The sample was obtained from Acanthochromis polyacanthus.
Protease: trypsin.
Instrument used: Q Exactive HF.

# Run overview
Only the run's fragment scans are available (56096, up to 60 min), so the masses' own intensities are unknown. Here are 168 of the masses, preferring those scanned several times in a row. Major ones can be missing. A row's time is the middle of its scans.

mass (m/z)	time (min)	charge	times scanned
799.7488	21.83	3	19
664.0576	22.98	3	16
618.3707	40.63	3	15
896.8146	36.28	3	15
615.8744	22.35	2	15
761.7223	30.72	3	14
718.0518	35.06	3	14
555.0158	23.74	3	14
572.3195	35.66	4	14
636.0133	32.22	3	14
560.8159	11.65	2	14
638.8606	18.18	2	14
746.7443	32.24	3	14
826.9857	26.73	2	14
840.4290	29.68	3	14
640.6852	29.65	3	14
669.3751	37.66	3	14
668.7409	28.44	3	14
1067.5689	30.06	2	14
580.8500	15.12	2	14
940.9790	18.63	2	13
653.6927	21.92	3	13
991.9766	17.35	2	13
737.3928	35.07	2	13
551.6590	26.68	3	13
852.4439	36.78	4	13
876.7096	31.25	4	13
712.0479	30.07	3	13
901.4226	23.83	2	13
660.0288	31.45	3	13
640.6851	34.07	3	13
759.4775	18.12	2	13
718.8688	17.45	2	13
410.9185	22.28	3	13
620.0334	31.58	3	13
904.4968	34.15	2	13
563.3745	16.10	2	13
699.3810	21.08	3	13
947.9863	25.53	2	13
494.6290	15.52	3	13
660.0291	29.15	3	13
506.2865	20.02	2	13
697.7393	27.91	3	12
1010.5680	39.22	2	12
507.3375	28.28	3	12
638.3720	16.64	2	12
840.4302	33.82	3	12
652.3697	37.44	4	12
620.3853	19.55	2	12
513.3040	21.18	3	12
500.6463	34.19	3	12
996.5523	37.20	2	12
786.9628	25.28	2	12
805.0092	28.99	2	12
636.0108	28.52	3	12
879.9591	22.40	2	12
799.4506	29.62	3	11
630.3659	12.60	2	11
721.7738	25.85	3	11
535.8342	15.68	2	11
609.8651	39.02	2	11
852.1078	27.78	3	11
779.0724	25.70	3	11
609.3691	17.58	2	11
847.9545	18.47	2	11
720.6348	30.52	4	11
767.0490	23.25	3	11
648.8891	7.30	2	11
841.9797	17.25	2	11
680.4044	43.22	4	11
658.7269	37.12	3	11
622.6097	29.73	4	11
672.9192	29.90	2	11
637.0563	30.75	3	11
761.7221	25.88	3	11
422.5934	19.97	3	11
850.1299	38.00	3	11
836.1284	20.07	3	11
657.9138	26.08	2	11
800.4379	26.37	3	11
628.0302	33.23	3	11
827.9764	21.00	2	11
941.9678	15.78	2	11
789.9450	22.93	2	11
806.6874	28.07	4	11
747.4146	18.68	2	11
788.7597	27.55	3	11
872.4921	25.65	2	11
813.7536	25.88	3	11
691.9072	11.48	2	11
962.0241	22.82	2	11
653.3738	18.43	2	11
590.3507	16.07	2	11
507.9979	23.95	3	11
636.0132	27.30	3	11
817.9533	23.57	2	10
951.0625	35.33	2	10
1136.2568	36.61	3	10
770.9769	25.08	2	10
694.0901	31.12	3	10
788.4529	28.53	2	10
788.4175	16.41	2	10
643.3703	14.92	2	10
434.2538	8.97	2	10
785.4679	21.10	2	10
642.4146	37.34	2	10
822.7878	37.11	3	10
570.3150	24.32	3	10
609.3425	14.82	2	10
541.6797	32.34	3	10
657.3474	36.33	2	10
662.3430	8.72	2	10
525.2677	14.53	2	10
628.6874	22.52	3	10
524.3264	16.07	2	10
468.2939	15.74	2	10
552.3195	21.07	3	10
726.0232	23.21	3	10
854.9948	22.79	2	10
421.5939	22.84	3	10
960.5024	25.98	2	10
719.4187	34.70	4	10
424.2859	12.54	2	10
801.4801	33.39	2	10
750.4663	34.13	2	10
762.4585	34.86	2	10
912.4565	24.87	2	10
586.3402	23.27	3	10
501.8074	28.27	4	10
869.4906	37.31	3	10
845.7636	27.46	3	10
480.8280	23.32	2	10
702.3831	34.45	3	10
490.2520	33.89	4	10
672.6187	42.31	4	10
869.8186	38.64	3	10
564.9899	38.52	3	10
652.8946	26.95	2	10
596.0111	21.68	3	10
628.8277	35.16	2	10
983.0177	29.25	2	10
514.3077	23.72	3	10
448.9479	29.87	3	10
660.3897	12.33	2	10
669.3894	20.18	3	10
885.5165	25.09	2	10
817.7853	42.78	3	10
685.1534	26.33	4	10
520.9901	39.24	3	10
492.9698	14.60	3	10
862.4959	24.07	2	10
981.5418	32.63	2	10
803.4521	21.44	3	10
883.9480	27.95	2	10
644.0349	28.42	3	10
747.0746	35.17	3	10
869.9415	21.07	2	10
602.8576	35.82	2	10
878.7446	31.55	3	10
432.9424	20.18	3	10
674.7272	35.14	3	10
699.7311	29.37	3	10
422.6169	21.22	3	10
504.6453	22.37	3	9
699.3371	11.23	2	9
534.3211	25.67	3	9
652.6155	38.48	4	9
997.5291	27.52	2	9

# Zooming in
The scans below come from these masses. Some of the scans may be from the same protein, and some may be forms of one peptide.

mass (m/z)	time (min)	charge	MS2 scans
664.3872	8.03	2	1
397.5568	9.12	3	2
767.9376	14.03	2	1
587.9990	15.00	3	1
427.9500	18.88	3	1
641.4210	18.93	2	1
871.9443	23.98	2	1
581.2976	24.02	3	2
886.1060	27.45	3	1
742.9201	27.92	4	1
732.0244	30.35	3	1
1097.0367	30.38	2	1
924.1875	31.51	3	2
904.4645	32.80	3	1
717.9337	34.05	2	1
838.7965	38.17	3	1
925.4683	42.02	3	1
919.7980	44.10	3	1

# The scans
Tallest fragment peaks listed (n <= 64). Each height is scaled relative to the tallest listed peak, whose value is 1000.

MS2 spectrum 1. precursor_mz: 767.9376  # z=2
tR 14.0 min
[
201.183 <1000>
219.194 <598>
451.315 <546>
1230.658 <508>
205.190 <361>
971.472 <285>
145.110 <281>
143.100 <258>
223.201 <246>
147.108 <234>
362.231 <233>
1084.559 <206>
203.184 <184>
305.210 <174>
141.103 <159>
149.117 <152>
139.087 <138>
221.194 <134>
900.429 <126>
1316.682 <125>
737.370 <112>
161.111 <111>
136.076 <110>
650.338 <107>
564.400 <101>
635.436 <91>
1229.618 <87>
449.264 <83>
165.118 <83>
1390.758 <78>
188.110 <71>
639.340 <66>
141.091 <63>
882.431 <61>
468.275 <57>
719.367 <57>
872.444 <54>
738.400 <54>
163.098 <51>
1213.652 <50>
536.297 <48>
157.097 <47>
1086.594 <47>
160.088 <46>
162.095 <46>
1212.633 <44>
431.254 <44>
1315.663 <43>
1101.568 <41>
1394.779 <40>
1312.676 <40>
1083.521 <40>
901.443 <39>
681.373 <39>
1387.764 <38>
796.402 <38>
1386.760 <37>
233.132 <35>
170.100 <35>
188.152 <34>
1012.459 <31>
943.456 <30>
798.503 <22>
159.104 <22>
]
Match: (+304.21)-GSSNSYAIK(+304.21), probability 0.99
Fragment ions: 451.315 is y1, 971.472 is b7, 362.231 is b1, 1084.559 is b8, 305.210 is cleaved tag, 900.429 is b6, 737.370 is b5, 136.076 is imm Y, 650.338 is b4, 564.400 is y2, 635.436 is y3, 449.264 is b2, 882.431 is b6-H2O, 719.367 is b5-H2O, 872.444 is a6, 536.297 is b3, 1086.594 is y7, 431.254 is b2-H2O, 798.503 is y4

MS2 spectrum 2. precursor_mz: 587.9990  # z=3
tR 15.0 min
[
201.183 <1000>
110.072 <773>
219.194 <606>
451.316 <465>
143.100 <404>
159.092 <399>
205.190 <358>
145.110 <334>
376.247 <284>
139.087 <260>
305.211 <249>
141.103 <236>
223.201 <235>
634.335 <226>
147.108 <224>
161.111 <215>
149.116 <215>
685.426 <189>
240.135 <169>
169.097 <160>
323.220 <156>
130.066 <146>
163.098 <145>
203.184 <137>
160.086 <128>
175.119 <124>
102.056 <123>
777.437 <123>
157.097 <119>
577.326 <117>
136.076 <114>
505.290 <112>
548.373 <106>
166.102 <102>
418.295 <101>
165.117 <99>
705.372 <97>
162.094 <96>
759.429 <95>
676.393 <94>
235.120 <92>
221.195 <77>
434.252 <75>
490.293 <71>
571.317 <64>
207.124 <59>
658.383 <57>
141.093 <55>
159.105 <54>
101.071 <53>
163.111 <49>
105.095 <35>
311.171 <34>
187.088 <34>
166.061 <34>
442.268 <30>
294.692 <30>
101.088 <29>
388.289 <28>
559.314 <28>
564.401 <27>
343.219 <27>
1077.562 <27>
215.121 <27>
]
Match: (+304.21)-ANSVTWNPHK(+304.21), probability 0.99
Fragment ions: 110.072 is imm H, 451.316 is y1, 159.092 is imm W, 376.247 is b1, 305.211 is cleaved tag, 685.426 is y3, 777.437 is b5, 577.326 is b3, 759.429 is b5-H2O, 676.393 is b4, 490.293 is b2, 658.383 is b4-H2O, 294.692 is y2++, 559.314 is b3-H2O, 343.219 is y3++, 1077.562 is b7

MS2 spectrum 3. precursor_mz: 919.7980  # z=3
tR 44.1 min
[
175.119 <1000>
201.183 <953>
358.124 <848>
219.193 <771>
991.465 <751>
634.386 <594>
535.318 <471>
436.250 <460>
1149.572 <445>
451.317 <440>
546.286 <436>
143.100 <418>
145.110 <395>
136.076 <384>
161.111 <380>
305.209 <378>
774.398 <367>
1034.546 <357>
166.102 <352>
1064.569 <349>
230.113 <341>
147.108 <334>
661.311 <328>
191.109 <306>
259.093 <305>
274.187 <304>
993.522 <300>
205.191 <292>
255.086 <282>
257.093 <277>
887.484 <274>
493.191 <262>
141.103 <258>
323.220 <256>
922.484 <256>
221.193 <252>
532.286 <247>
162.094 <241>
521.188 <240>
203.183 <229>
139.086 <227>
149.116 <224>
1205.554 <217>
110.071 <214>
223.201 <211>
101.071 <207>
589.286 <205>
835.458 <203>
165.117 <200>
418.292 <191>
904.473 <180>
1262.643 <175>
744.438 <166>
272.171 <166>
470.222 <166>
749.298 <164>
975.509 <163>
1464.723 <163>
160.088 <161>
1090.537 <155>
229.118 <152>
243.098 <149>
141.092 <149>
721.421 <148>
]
Match: (+304.21)-MVVSNSAATQSDIDFLIDEIER, probability 0.99
Fragment ions: 175.119 is y1, 634.386 is b3, 535.318 is b2, 436.250 is b1, 1149.572 is y9, 546.286 is y4, 305.209 is cleaved tag, 774.398 is y6, 1034.546 is y8, 1064.569 is b8, 230.113 is internal SAA, 661.311 is y5, 993.522 is b7, 887.484 is y7, 922.484 is b6, 101.071 is imm Q, 835.458 is b5, 904.473 is b6-H2O, 1262.643 is y10, 975.509 is b7-H2O, 1464.723 is y12, 721.421 is b4

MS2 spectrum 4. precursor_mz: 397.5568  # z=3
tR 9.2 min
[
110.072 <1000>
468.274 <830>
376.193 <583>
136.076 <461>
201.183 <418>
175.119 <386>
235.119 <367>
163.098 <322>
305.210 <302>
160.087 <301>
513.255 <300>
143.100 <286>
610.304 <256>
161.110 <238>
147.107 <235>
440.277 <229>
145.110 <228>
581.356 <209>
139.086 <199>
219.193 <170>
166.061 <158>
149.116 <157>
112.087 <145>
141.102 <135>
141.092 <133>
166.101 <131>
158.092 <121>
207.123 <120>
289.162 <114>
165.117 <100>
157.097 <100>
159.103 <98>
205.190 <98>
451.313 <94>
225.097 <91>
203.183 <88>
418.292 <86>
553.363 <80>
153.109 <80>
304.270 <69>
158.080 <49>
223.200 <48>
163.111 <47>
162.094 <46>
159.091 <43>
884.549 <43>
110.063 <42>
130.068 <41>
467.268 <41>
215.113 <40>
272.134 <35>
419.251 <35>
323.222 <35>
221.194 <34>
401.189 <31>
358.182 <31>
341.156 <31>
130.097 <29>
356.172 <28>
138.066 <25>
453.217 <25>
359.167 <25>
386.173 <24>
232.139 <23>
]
Match: (+304.21)-YLPHSGGR, probability 0.99
Fragment ions: 110.072 is imm H, 468.274 is b1, 376.193 is y4, 136.076 is imm Y, 175.119 is y1, 235.119 is internal PH, 305.210 is cleaved tag, 513.255 is y5, 610.304 is y6, 440.277 is a1, 581.356 is b2, 112.087 is imm R-NH3, 158.092 is y1-NH3, 207.123 is internal PH-CO, 289.162 is y3, 225.097 is internal HS, 553.363 is a2, 215.113 is y2-NH3, 272.134 is y3-NH3, 358.182 is y4-H2O, 359.167 is y4-NH3, 232.139 is y2

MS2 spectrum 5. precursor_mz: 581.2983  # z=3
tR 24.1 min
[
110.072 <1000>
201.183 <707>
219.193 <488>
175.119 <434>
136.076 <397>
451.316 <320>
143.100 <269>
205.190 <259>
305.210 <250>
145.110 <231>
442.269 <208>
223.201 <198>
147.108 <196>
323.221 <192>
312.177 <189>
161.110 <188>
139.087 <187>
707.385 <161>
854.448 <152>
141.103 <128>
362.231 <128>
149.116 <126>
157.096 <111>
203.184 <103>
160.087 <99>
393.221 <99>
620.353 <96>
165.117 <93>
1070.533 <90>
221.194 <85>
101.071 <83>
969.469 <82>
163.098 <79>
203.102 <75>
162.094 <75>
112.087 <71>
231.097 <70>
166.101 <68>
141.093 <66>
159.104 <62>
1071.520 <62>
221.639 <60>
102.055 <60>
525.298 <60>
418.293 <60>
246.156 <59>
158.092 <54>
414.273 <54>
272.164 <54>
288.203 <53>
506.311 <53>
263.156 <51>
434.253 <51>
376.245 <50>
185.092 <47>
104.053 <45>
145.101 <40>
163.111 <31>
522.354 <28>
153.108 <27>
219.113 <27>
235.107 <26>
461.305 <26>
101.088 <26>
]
Match: (+304.21)-HTETDFSNLFAR, probability 0.99
Fragment ions: 110.072 is imm H, 175.119 is y1, 305.210 is cleaved tag, 442.269 is b1, 707.385 is y6, 854.448 is y7, 393.221 is y3, 620.353 is y5, 1070.533 is y9, 969.469 is y8, 112.087 is imm R-NH3, 221.639 is b1++, 102.055 is imm E, 246.156 is y2, 158.092 is y1-NH3, 414.273 is a1, 272.164 is b2++, 506.311 is y4, 263.156 is b2-H2O++

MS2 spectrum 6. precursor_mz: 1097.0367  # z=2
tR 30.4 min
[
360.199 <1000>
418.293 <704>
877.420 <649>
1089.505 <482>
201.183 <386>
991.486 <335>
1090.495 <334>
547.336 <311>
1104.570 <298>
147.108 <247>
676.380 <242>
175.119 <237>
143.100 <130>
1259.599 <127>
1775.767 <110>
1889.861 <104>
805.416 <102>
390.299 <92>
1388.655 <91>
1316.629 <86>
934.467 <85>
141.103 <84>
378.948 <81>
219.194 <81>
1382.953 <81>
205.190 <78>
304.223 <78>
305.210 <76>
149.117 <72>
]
Match: (+304.21)-LEEEEGLPDGMTLDAGGR, probability 0.99
Fragment ions: 360.199 is y4, 418.293 is b1, 877.420 is y9, 1089.505 is y11, 991.486 is b6, 547.336 is b2, 1104.570 is b7, 676.380 is b3, 175.119 is y1, 1259.599 is y13, 1775.767 is y17, 805.416 is b4, 390.299 is a1, 1388.655 is y14, 1316.629 is b9, 934.467 is b5, 305.210 is cleaved tag

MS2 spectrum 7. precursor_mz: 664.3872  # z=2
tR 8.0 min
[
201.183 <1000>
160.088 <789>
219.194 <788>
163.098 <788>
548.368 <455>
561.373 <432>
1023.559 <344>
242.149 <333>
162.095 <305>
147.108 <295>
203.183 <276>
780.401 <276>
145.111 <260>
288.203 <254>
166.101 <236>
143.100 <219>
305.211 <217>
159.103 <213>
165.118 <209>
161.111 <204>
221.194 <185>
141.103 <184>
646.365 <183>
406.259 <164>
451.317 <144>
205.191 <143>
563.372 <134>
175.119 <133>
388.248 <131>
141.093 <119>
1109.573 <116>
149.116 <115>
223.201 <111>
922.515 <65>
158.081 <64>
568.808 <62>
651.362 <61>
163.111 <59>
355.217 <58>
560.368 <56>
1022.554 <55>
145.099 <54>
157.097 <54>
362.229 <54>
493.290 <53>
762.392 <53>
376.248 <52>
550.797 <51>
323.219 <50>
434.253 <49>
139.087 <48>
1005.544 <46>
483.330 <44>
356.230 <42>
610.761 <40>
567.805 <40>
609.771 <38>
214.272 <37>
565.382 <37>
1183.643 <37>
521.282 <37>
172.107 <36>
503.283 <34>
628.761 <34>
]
Match: (+304.21)-TSGTEPK(+304.21), probability 0.90
Fragment ions: 548.368 is y2, 780.401 is b5, 305.211 is cleaved tag, 406.259 is b1, 451.317 is y1, 922.515 is y6, 651.362 is b4, 493.290 is b2, 762.392 is b5-H2O

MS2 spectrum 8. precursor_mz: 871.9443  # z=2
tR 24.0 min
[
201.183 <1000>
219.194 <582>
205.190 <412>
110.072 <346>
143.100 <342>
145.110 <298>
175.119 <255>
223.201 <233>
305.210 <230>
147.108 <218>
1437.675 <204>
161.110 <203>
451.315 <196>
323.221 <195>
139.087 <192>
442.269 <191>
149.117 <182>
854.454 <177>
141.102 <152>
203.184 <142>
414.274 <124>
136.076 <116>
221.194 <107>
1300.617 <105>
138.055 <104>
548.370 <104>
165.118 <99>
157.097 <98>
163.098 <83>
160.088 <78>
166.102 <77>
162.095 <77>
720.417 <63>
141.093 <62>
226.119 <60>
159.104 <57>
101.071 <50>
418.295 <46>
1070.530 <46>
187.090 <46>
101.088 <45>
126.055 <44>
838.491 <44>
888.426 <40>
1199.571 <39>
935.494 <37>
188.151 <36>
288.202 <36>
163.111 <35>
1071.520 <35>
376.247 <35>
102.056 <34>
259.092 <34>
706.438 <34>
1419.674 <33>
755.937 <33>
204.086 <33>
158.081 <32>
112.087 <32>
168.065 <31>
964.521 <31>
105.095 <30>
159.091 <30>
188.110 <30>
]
Match: (+304.21)-HTETDFSNLFAR isolated at M+1, probability 0.75
Fragment ions: 110.072 is imm H, 175.119 is y1, 305.210 is cleaved tag, 442.269 is b1, 854.454 is y7, 414.274 is a1, 1300.617 is y11, 1070.530 is y9, 888.426 is b5, 1199.571 is y10, 102.056 is imm E, 112.087 is imm R-NH3

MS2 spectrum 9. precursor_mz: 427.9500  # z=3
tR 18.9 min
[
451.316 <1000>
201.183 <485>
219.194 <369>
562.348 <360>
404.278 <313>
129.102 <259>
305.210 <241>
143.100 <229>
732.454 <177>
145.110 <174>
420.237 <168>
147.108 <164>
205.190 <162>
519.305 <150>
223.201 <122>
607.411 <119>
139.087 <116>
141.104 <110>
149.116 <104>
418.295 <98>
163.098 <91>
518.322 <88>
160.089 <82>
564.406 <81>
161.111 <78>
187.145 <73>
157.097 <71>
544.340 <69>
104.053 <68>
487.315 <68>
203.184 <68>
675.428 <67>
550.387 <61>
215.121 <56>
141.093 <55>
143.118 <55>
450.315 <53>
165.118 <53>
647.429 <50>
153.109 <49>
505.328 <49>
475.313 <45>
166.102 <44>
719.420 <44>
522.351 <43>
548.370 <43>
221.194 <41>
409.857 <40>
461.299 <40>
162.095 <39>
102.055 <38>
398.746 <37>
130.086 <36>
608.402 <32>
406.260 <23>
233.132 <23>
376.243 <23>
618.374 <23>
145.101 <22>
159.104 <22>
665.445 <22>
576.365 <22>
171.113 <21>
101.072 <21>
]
Match: (+304.21)-VTGLGVK(+304.21), probability 0.99
Fragment ions: 451.316 is y1, 562.348 is b3, 404.278 is b1, 305.210 is cleaved tag, 732.454 is b5, 607.411 is y3, 544.340 is b3-H2O, 487.315 is b2-H2O, 675.428 is b4, 550.387 is y2, 505.328 is b2

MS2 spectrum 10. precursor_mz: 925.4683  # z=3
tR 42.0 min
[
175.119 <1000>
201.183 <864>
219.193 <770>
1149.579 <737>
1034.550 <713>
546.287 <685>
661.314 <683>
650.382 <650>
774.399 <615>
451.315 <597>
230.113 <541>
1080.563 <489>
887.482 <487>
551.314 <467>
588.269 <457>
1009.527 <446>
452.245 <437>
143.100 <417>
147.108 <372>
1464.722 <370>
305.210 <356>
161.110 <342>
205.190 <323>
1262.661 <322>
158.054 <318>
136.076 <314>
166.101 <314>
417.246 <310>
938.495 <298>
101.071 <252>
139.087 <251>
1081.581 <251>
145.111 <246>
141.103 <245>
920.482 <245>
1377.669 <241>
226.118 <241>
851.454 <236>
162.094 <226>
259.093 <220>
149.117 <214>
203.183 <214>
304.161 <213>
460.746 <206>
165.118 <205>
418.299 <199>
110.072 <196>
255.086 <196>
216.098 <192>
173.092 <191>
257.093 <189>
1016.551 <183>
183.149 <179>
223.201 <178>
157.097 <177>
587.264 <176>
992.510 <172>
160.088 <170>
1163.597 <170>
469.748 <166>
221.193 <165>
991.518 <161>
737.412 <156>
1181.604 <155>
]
Match: (+304.21)-M(+15.99)VVSNSAATQSDIDFLIDEIER isolated at M+1, probability 0.98
Fragment ions: 175.119 is y1, 1149.579 is y9, 1034.550 is y8, 546.287 is y4, 661.314 is y5, 650.382 is b3, 774.399 is y6, 230.113 is internal TQ, 1080.563 is b8, 887.482 is y7, 551.314 is b2, 1009.527 is b7, 452.245 is b1, 1464.722 is y12, 305.210 is cleaved tag, 1262.661 is y10, 417.246 is y3, 938.495 is b6, 101.071 is imm Q, 920.482 is b6-H2O, 851.454 is b5, 304.161 is y2, 216.098 is internal QS, 173.092 is internal AT, 1016.551 is y8-H2O, 992.510 is b7-NH3, 1163.597 is b9-H2O, 991.518 is b7-H2O, 737.412 is b4, 1181.604 is b9

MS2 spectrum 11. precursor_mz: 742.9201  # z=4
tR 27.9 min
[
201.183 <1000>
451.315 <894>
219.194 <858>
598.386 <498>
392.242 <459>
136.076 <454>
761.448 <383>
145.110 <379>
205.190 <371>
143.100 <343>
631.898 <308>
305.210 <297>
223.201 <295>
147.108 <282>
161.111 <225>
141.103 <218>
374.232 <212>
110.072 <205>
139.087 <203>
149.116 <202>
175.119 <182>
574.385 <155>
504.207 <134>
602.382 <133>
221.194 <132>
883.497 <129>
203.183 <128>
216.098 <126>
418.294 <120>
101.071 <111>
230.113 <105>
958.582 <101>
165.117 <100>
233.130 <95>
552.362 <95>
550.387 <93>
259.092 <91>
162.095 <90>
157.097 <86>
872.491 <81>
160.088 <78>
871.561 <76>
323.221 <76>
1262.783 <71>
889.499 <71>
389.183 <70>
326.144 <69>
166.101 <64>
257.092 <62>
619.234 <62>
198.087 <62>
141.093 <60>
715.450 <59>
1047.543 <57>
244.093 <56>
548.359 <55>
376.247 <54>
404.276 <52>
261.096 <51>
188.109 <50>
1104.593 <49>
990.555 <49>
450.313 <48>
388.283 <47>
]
Match: (+304.21)-SPLLK(+304.21)DPYQDVNTQYFK(+304.21), probability 0.99
Fragment ions: 451.315 is y1, 598.386 is y2, 392.242 is b1, 136.076 is imm Y, 761.448 is y3, 631.898 is b6++, 305.210 is cleaved tag, 574.385 is b5++, 504.207 is internal DPYQ, 602.382 is b3, 883.497 is b10++, 101.071 is imm Q, 872.491 is y4-NH3, 1262.783 is b6, 889.499 is y4, 389.183 is internal PYQ, 1104.593 is y6, 990.555 is y5

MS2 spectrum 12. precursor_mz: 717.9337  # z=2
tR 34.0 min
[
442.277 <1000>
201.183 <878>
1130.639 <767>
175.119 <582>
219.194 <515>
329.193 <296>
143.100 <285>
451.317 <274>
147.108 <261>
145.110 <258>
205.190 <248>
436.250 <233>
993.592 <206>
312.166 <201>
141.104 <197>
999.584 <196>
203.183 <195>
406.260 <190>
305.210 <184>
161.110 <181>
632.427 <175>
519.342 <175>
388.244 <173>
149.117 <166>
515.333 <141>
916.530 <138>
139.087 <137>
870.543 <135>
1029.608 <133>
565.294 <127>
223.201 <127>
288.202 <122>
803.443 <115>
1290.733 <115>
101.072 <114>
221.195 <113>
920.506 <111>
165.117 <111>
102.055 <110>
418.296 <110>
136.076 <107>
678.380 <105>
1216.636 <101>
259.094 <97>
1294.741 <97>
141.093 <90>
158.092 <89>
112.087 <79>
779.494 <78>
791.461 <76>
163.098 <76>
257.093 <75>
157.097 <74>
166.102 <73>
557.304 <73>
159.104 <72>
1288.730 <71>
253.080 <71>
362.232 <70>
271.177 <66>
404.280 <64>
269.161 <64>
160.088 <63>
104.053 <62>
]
Match: (+304.21)-TLLFVDIPGR, probability 0.99
Fragment ions: 442.277 is y4, 175.119 is y1, 329.193 is y3, 993.592 is b6, 312.166 is y3-NH3, 406.260 is b1, 305.210 is cleaved tag, 632.427 is b3, 519.342 is b2, 916.530 is y8, 1029.608 is y9, 803.443 is y7, 158.092 is y1-NH3, 112.087 is imm R-NH3, 779.494 is b4, 557.304 is y5
Probably co-isolated: (+304.21)-MELLEVQLR [z=2] - 288.202 is y2, 515.333 is y4, 565.294 is b2, 678.380 is b3, 791.461 is b4, 870.543 is y7, 920.506 is b5, 999.584 is y8

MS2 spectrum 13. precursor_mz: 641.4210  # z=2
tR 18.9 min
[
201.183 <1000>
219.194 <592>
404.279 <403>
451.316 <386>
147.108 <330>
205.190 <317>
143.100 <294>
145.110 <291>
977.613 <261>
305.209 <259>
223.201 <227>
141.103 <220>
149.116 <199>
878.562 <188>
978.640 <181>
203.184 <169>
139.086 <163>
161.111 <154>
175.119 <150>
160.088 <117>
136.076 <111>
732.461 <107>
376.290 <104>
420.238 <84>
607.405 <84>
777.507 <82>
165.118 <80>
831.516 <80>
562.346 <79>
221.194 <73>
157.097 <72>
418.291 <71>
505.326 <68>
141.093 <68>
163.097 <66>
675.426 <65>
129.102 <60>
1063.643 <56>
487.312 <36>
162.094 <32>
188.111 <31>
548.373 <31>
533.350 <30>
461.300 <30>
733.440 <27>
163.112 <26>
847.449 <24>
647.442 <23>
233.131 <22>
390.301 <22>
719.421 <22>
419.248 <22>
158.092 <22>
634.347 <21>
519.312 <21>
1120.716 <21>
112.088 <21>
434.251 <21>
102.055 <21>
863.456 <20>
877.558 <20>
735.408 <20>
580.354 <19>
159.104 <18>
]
The same neutral mass as scan 9, at another charge and at about the same time. Shared peaks include that scan's b1, b2, b3, b4, b5, y1 and y3.
Match: (+304.21)-VTGLGVK(+304.21), probability 0.99
Fragment ions: 404.279 is b1, 451.316 is y1, 305.209 is cleaved tag, 878.562 is y6, 732.461 is b5, 376.290 is a1, 607.405 is y3, 777.507 is y5, 831.516 is b6, 562.346 is b3, 505.326 is b2, 675.426 is b4, 487.312 is b2-H2O, 533.350 is y2-NH3

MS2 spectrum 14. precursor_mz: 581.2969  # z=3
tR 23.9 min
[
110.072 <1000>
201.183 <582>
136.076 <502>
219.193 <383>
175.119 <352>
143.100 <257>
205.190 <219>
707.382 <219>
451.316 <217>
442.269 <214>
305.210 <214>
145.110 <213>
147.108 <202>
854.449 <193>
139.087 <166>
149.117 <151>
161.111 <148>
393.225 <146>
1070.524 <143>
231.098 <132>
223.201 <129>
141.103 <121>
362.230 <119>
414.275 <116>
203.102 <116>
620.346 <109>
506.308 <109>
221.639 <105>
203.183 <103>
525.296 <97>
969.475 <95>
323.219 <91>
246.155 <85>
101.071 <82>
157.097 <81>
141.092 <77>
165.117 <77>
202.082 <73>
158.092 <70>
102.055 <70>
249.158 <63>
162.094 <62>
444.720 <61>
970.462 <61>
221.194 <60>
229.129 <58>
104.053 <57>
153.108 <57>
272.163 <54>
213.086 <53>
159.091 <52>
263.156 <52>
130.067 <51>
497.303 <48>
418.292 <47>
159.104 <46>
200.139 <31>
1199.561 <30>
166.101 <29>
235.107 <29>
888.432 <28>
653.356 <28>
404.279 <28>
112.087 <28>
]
Same precursor as scan 5 and at about the same time. The peaks in common include that scan's y2, y3, y4, y5, y6, y7, y8 and y9.
Match: (+304.21)-HTETDFSNLFAR, probability 0.99
Fragment ions: 110.072 is imm H, 175.119 is y1, 707.382 is y6, 442.269 is b1, 305.210 is cleaved tag, 854.449 is y7, 393.225 is y3, 1070.524 is y9, 414.275 is a1, 620.346 is y5, 506.308 is y4, 221.639 is b1++, 969.475 is y8, 246.155 is y2, 158.092 is y1-NH3, 102.055 is imm E, 444.720 is b5++, 229.129 is y2-NH3, 272.163 is b2++, 263.156 is b2-H2O++, 1199.561 is y10, 888.432 is b5, 112.087 is imm R-NH3

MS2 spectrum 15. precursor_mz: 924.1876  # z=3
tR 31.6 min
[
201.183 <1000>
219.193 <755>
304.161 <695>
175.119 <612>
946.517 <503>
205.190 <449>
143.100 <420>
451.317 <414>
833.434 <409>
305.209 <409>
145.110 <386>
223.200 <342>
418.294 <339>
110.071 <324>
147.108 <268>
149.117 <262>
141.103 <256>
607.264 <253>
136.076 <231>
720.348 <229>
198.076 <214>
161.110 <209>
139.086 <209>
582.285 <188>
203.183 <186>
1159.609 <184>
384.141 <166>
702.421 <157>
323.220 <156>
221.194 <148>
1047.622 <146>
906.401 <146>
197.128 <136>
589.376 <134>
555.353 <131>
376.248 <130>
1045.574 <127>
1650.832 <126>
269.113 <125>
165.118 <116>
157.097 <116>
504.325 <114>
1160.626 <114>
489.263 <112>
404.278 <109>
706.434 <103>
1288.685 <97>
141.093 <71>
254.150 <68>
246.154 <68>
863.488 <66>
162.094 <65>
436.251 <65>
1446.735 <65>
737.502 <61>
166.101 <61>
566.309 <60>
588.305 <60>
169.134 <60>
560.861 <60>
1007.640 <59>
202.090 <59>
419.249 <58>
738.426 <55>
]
Match: (+304.21)-K(+304.21)AGAALGFGTENVILLSTDER, probability 0.99
Fragment ions: 304.161 is y2, 175.119 is y1, 946.517 is y8, 833.434 is y7, 305.209 is cleaved tag, 607.264 is y5, 720.348 is y6, 1159.609 is y10, 589.376 is b7++, 1045.574 is y9, 1650.832 is y15, 504.325 is b5++, 1288.685 is y11, 863.488 is b12++, 1446.735 is y13, 737.502 is b1, 560.861 is b6++, 1007.640 is b5

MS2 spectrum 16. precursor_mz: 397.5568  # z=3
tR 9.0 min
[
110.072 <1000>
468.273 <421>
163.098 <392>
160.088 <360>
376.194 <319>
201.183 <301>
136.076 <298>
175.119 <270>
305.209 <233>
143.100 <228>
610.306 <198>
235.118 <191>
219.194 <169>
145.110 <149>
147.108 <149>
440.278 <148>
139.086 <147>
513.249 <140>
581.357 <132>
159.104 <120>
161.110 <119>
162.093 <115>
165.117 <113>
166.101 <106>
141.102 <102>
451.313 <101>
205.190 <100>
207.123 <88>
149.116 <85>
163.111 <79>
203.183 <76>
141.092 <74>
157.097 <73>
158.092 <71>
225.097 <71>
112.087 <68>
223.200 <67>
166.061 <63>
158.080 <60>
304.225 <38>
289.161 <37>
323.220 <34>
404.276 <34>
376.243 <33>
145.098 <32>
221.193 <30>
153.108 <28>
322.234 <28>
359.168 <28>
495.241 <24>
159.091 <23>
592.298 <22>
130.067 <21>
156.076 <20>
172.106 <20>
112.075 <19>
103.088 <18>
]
Same precursor as scan 4 and at about the same time. The peaks in common include scan 4's b1, b2, y1, y3, y4, y5 and y6.
Match: (+304.21)-YLPHSGGR, probability 0.99
Fragment ions: 110.072 is imm H, 468.273 is b1, 376.194 is y4, 136.076 is imm Y, 175.119 is y1, 305.209 is cleaved tag, 610.306 is y6, 235.118 is internal PH, 440.278 is a1, 513.249 is y5, 581.357 is b2, 207.123 is internal PH-CO, 158.092 is y1-NH3, 225.097 is internal HS, 112.087 is imm R-NH3, 289.161 is y3, 359.168 is y4-NH3, 495.241 is y5-H2O, 592.298 is y6-H2O

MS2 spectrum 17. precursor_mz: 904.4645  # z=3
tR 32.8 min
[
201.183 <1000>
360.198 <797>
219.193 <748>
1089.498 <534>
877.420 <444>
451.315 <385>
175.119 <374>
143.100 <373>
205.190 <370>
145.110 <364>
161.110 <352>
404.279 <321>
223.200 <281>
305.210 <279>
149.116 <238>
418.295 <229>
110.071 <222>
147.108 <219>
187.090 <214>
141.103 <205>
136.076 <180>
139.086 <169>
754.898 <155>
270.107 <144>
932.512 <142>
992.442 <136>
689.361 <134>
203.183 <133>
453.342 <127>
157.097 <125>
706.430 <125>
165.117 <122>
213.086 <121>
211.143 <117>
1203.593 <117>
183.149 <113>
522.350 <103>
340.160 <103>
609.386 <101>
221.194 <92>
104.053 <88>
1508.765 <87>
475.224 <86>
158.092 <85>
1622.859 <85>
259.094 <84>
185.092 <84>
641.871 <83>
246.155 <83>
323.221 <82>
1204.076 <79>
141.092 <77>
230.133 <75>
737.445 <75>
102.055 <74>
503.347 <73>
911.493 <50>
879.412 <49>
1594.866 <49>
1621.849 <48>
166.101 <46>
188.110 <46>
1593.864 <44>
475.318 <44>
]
Match: (+304.21)-VVYRLEEEEGLPDGMTLDAGGR isolated at M+1, probability 0.90
Fragment ions: 360.198 is y4, 1089.498 is y11, 877.420 is y9, 175.119 is y1, 404.279 is b1, 305.210 is cleaved tag, 136.076 is imm Y, 754.898 is b10++, 270.107 is internal PDG, 992.442 is y10, 689.361 is y7, 104.053 is imm M, 1508.765 is b10, 475.224 is y5, 158.092 is y1-NH3, 1622.859 is b11 isotope, 102.055 is imm E, 503.347 is b2, 1594.866 is a11 isotope, 1621.849 is b11, 1593.864 is a11

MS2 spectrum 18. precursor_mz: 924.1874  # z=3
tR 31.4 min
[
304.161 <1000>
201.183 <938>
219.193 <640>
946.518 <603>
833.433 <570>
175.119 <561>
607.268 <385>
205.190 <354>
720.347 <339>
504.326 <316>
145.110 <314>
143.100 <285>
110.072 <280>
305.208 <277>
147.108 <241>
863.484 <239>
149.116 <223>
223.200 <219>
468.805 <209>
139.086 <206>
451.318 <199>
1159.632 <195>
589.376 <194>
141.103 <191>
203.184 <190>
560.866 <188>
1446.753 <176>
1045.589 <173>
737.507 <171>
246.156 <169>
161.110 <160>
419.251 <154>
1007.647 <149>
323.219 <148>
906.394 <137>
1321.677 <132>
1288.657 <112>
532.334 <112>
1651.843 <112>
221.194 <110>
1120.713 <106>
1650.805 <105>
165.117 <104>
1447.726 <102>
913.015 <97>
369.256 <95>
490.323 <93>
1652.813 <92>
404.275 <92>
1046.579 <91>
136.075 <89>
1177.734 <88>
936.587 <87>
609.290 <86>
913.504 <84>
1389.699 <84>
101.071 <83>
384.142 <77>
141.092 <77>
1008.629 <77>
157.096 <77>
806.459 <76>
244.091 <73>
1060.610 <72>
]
Same precursor as scan 15 and at about the same time. Recurring here: scan 15's y6, y7, y8, y9, y10, y11, y13 and y15.
Match: (+304.21)-K(+304.21)AGAALGFGTENVILLSTDER, probability 0.99
Fragment ions: 304.161 is y2, 946.518 is y8, 833.433 is y7, 175.119 is y1, 607.268 is y5, 720.347 is y6, 504.326 is b5++, 305.208 is cleaved tag, 863.484 is b12++, 468.805 is b4++, 1159.632 is y10, 589.376 is b7++, 560.866 is b6++, 1446.753 is y13, 1045.589 is y9, 737.507 is b1, 1007.647 is b5, 1288.657 is y11, 1120.713 is b6, 1650.805 is y15, 913.015 is b13++, 369.256 is b1++, 1177.734 is b7, 936.587 is b4, 1389.699 is y12, 806.459 is b11++, 244.091 is internal EN

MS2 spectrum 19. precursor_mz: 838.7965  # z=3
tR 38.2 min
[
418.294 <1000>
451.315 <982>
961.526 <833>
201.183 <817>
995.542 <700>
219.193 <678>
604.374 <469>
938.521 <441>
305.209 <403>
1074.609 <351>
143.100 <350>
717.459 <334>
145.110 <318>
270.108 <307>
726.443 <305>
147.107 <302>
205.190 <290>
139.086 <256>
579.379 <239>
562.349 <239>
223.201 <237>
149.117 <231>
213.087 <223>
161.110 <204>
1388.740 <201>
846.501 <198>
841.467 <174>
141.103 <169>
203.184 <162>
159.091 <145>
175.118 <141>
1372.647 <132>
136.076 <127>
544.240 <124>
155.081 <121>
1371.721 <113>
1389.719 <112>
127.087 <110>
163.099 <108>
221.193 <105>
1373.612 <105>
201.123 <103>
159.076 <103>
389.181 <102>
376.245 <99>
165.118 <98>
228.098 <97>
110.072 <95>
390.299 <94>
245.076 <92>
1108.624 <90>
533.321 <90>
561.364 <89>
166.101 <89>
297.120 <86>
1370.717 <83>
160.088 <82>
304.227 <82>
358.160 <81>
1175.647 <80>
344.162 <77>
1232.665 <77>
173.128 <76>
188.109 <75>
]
Match: (+304.21)-IWIEDITGSSIGPDFQK(+304.21), probability 0.99
Fragment ions: 418.294 is b1, 451.315 is y1, 961.526 is b5, 995.542 is y6, 604.374 is b2, 938.521 is y5, 305.209 is cleaved tag, 1074.609 is b6, 717.459 is b3, 270.108 is internal GPD, 726.443 is y3, 579.379 is y2, 562.349 is y2-NH3, 213.087 is internal PD, 1388.740 is b10-H2O, 846.501 is b4, 841.467 is y4, 159.091 is imm W, 544.240 is internal WIED, 155.081 is internal GP, 127.087 is internal GP-CO, 201.123 is internal SI, 159.076 is internal TG, 390.299 is a1, 245.076 is internal ED, 1108.624 is y7, 561.364 is y2-H2O, 358.160 is internal IED, 1175.647 is b7, 1232.665 is b8, 173.128 is internal SI-CO

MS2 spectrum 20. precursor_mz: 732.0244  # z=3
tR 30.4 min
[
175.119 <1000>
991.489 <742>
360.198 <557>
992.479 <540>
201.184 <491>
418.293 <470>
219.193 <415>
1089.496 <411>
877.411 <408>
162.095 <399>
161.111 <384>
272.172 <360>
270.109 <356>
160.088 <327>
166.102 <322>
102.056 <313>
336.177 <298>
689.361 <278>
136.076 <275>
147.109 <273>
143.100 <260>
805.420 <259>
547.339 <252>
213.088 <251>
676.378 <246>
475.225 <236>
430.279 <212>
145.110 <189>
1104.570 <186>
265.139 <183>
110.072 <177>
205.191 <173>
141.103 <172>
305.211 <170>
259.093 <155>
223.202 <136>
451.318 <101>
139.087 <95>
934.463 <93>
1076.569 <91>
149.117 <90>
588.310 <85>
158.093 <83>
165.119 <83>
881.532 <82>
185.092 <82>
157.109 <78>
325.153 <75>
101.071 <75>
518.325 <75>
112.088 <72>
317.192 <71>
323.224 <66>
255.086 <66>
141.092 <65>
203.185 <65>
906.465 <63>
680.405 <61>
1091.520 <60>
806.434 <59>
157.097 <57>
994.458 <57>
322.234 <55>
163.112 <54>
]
Match: (+304.21)-LEEEEGLPDGMTLDAGGR isolated at M+1, probability 0.99
Fragment ions: 175.119 is y1, 991.489 is b6, 360.198 is y4, 418.293 is b1, 1089.496 is y11, 877.411 is y9, 270.109 is internal PDG, 102.056 is imm E, 336.177 is y7-H2O++, 689.361 is y7, 805.420 is b4, 547.339 is b2, 213.088 is internal PD, 676.378 is b3, 475.225 is y5, 1104.570 is b7, 305.211 is cleaved tag, 259.093 is internal EE, 934.463 is b5, 1076.569 is a7, 588.310 is y6, 158.093 is y1-NH3, 185.092 is internal PD-CO, 157.109 is y1-H2O, 112.088 is imm R-NH3, 906.465 is a5

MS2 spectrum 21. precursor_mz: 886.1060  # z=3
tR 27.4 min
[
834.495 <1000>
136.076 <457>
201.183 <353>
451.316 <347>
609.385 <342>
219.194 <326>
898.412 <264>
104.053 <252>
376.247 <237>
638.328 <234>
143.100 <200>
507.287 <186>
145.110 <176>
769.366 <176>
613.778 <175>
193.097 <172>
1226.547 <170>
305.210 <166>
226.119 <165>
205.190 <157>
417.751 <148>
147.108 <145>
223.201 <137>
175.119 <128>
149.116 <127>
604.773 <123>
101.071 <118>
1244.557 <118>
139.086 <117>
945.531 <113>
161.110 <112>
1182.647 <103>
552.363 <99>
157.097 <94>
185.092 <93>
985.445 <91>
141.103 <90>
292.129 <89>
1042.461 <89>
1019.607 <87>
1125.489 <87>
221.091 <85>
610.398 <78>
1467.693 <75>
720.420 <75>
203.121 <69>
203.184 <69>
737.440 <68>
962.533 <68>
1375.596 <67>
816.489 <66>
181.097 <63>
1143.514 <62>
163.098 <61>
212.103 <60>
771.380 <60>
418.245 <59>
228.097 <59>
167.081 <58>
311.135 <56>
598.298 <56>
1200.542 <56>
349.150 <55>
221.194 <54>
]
Match: (+304.21)-AMMMESGTTMVGYQPQGTK(+304.21), probability 0.99
Fragment ions: 834.495 is y5, 136.076 is imm Y, 451.316 is y1, 609.385 is y3, 898.412 is b5, 104.053 is imm M, 376.247 is b1, 638.328 is b3, 507.287 is b2, 769.366 is b4, 193.097 is internal GY-CO, 1226.547 is b9-H2O, 305.210 is cleaved tag, 226.119 is internal QP, 417.751 is y5++, 101.071 is imm Q, 1244.557 is b9, 945.531 is y6-NH3, 1182.647 is y8, 552.363 is y2, 157.097 is internal VG, 985.445 is b6, 292.129 is internal YQ, 1042.461 is b7, 1125.489 is b8-H2O, 221.091 is internal GY, 720.420 is y4-NH3, 737.440 is y4, 1375.596 is b10, 816.489 is y5-H2O, 1143.514 is b8, 349.150 is internal GYQ

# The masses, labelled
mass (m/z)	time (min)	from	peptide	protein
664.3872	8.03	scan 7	(+304.21)-TSGTEPK(+304.21)	Phosphoglucomutase 2 (A0A3Q1GCN0)
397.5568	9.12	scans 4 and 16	(+304.21)-YLPHSGGR	Small ribosomal subunit protein uS7 (A0A3Q1FQ00)
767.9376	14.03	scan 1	(+304.21)-GSSNSYAIK(+304.21)	Small ribosomal subunit protein uS7 (A0A3Q1FQ00)
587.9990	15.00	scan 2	(+304.21)-ANSVTWNPHK(+304.21)	Glutamate decarboxylase 1b (A0A3Q1FM29)
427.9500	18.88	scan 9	(+304.21)-VTGLGVK(+304.21)	Regucalcin (A0A3Q1FNF5)
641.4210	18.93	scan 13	(+304.21)-VTGLGVK(+304.21)	Regucalcin (A0A3Q1FNF5)
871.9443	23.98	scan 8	(+304.21)-HTETDFSNLFAR isolated at M+1 (uncertain)	Glutamate decarboxylase 1b (A0A3Q1FM29), if the peptide is right
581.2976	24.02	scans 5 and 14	(+304.21)-HTETDFSNLFAR	Glutamate decarboxylase 1b (A0A3Q1FM29)
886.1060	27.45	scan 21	(+304.21)-AMMMESGTTMVGYQPQGTK(+304.21)	Glutamate decarboxylase 1b (A0A3Q1FM29)
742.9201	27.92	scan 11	(+304.21)-SPLLK(+304.21)DPYQDVNTQYFK(+304.21)	Phosphoglucomutase 2 (A0A3Q1GCN0)
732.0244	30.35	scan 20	(+304.21)-LEEEEGLPDGMTLDAGGR isolated at M+1	Regucalcin (A0A3Q1FNF5)
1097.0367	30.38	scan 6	(+304.21)-LEEEEGLPDGMTLDAGGR	Regucalcin (A0A3Q1FNF5)
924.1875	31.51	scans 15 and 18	(+304.21)-K(+304.21)AGAALGFGTENVILLSTDER	Glutamate decarboxylase 1b (A0A3Q1FM29)
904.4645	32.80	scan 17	(+304.21)-VVYRLEEEEGLPDGMTLDAGGR isolated at M+1	Regucalcin (A0A3Q1FNF5)
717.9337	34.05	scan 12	(+304.21)-TLLFVDIPGR	Regucalcin (A0A3Q1FNF5)
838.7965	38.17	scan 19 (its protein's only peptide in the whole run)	(+304.21)-IWIEDITGSSIGPDFQK(+304.21)	Calponin (A0A3Q1F636) (rests on one peptide)
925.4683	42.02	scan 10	(+304.21)-M(+15.99)VVSNSAATQSDIDFLIDEIER isolated at M+1	Glutamate decarboxylase 1b (A0A3Q1FM29)
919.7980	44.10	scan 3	(+304.21)-MVVSNSAATQSDIDFLIDEIER	Glutamate decarboxylase 1b (A0A3Q1FM29)

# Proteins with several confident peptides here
- Scans 1, 4 and 16: 2 peptides of Small ribosomal subunit protein uS7 (A0A3Q1FQ00). These scans cover residues 47-54 and 182-190 of its 203 residues.
- Scans 2, 3, 5, 10, 14, 15, 18 and 21: 5 peptides of Glutamate decarboxylase 1b (A0A3Q1FM29). These scans cover residues 79-90, 285-305, 385-394, 533-551 and 557-578 of its 583 residues. Scan 8 may belong here too.
- Scans 6, 9, 12, 13, 17 and 20: 4 peptides of Regucalcin (A0A3Q1FNF5). These scans cover residues 28-37, 190-211 and 313-319 of its 328 residues.
- Scans 7 and 11: 2 peptides of Phosphoglucomutase 2 (A0A3Q1GCN0). These scans cover residues 213-229 and 558-564 of its 611 residues.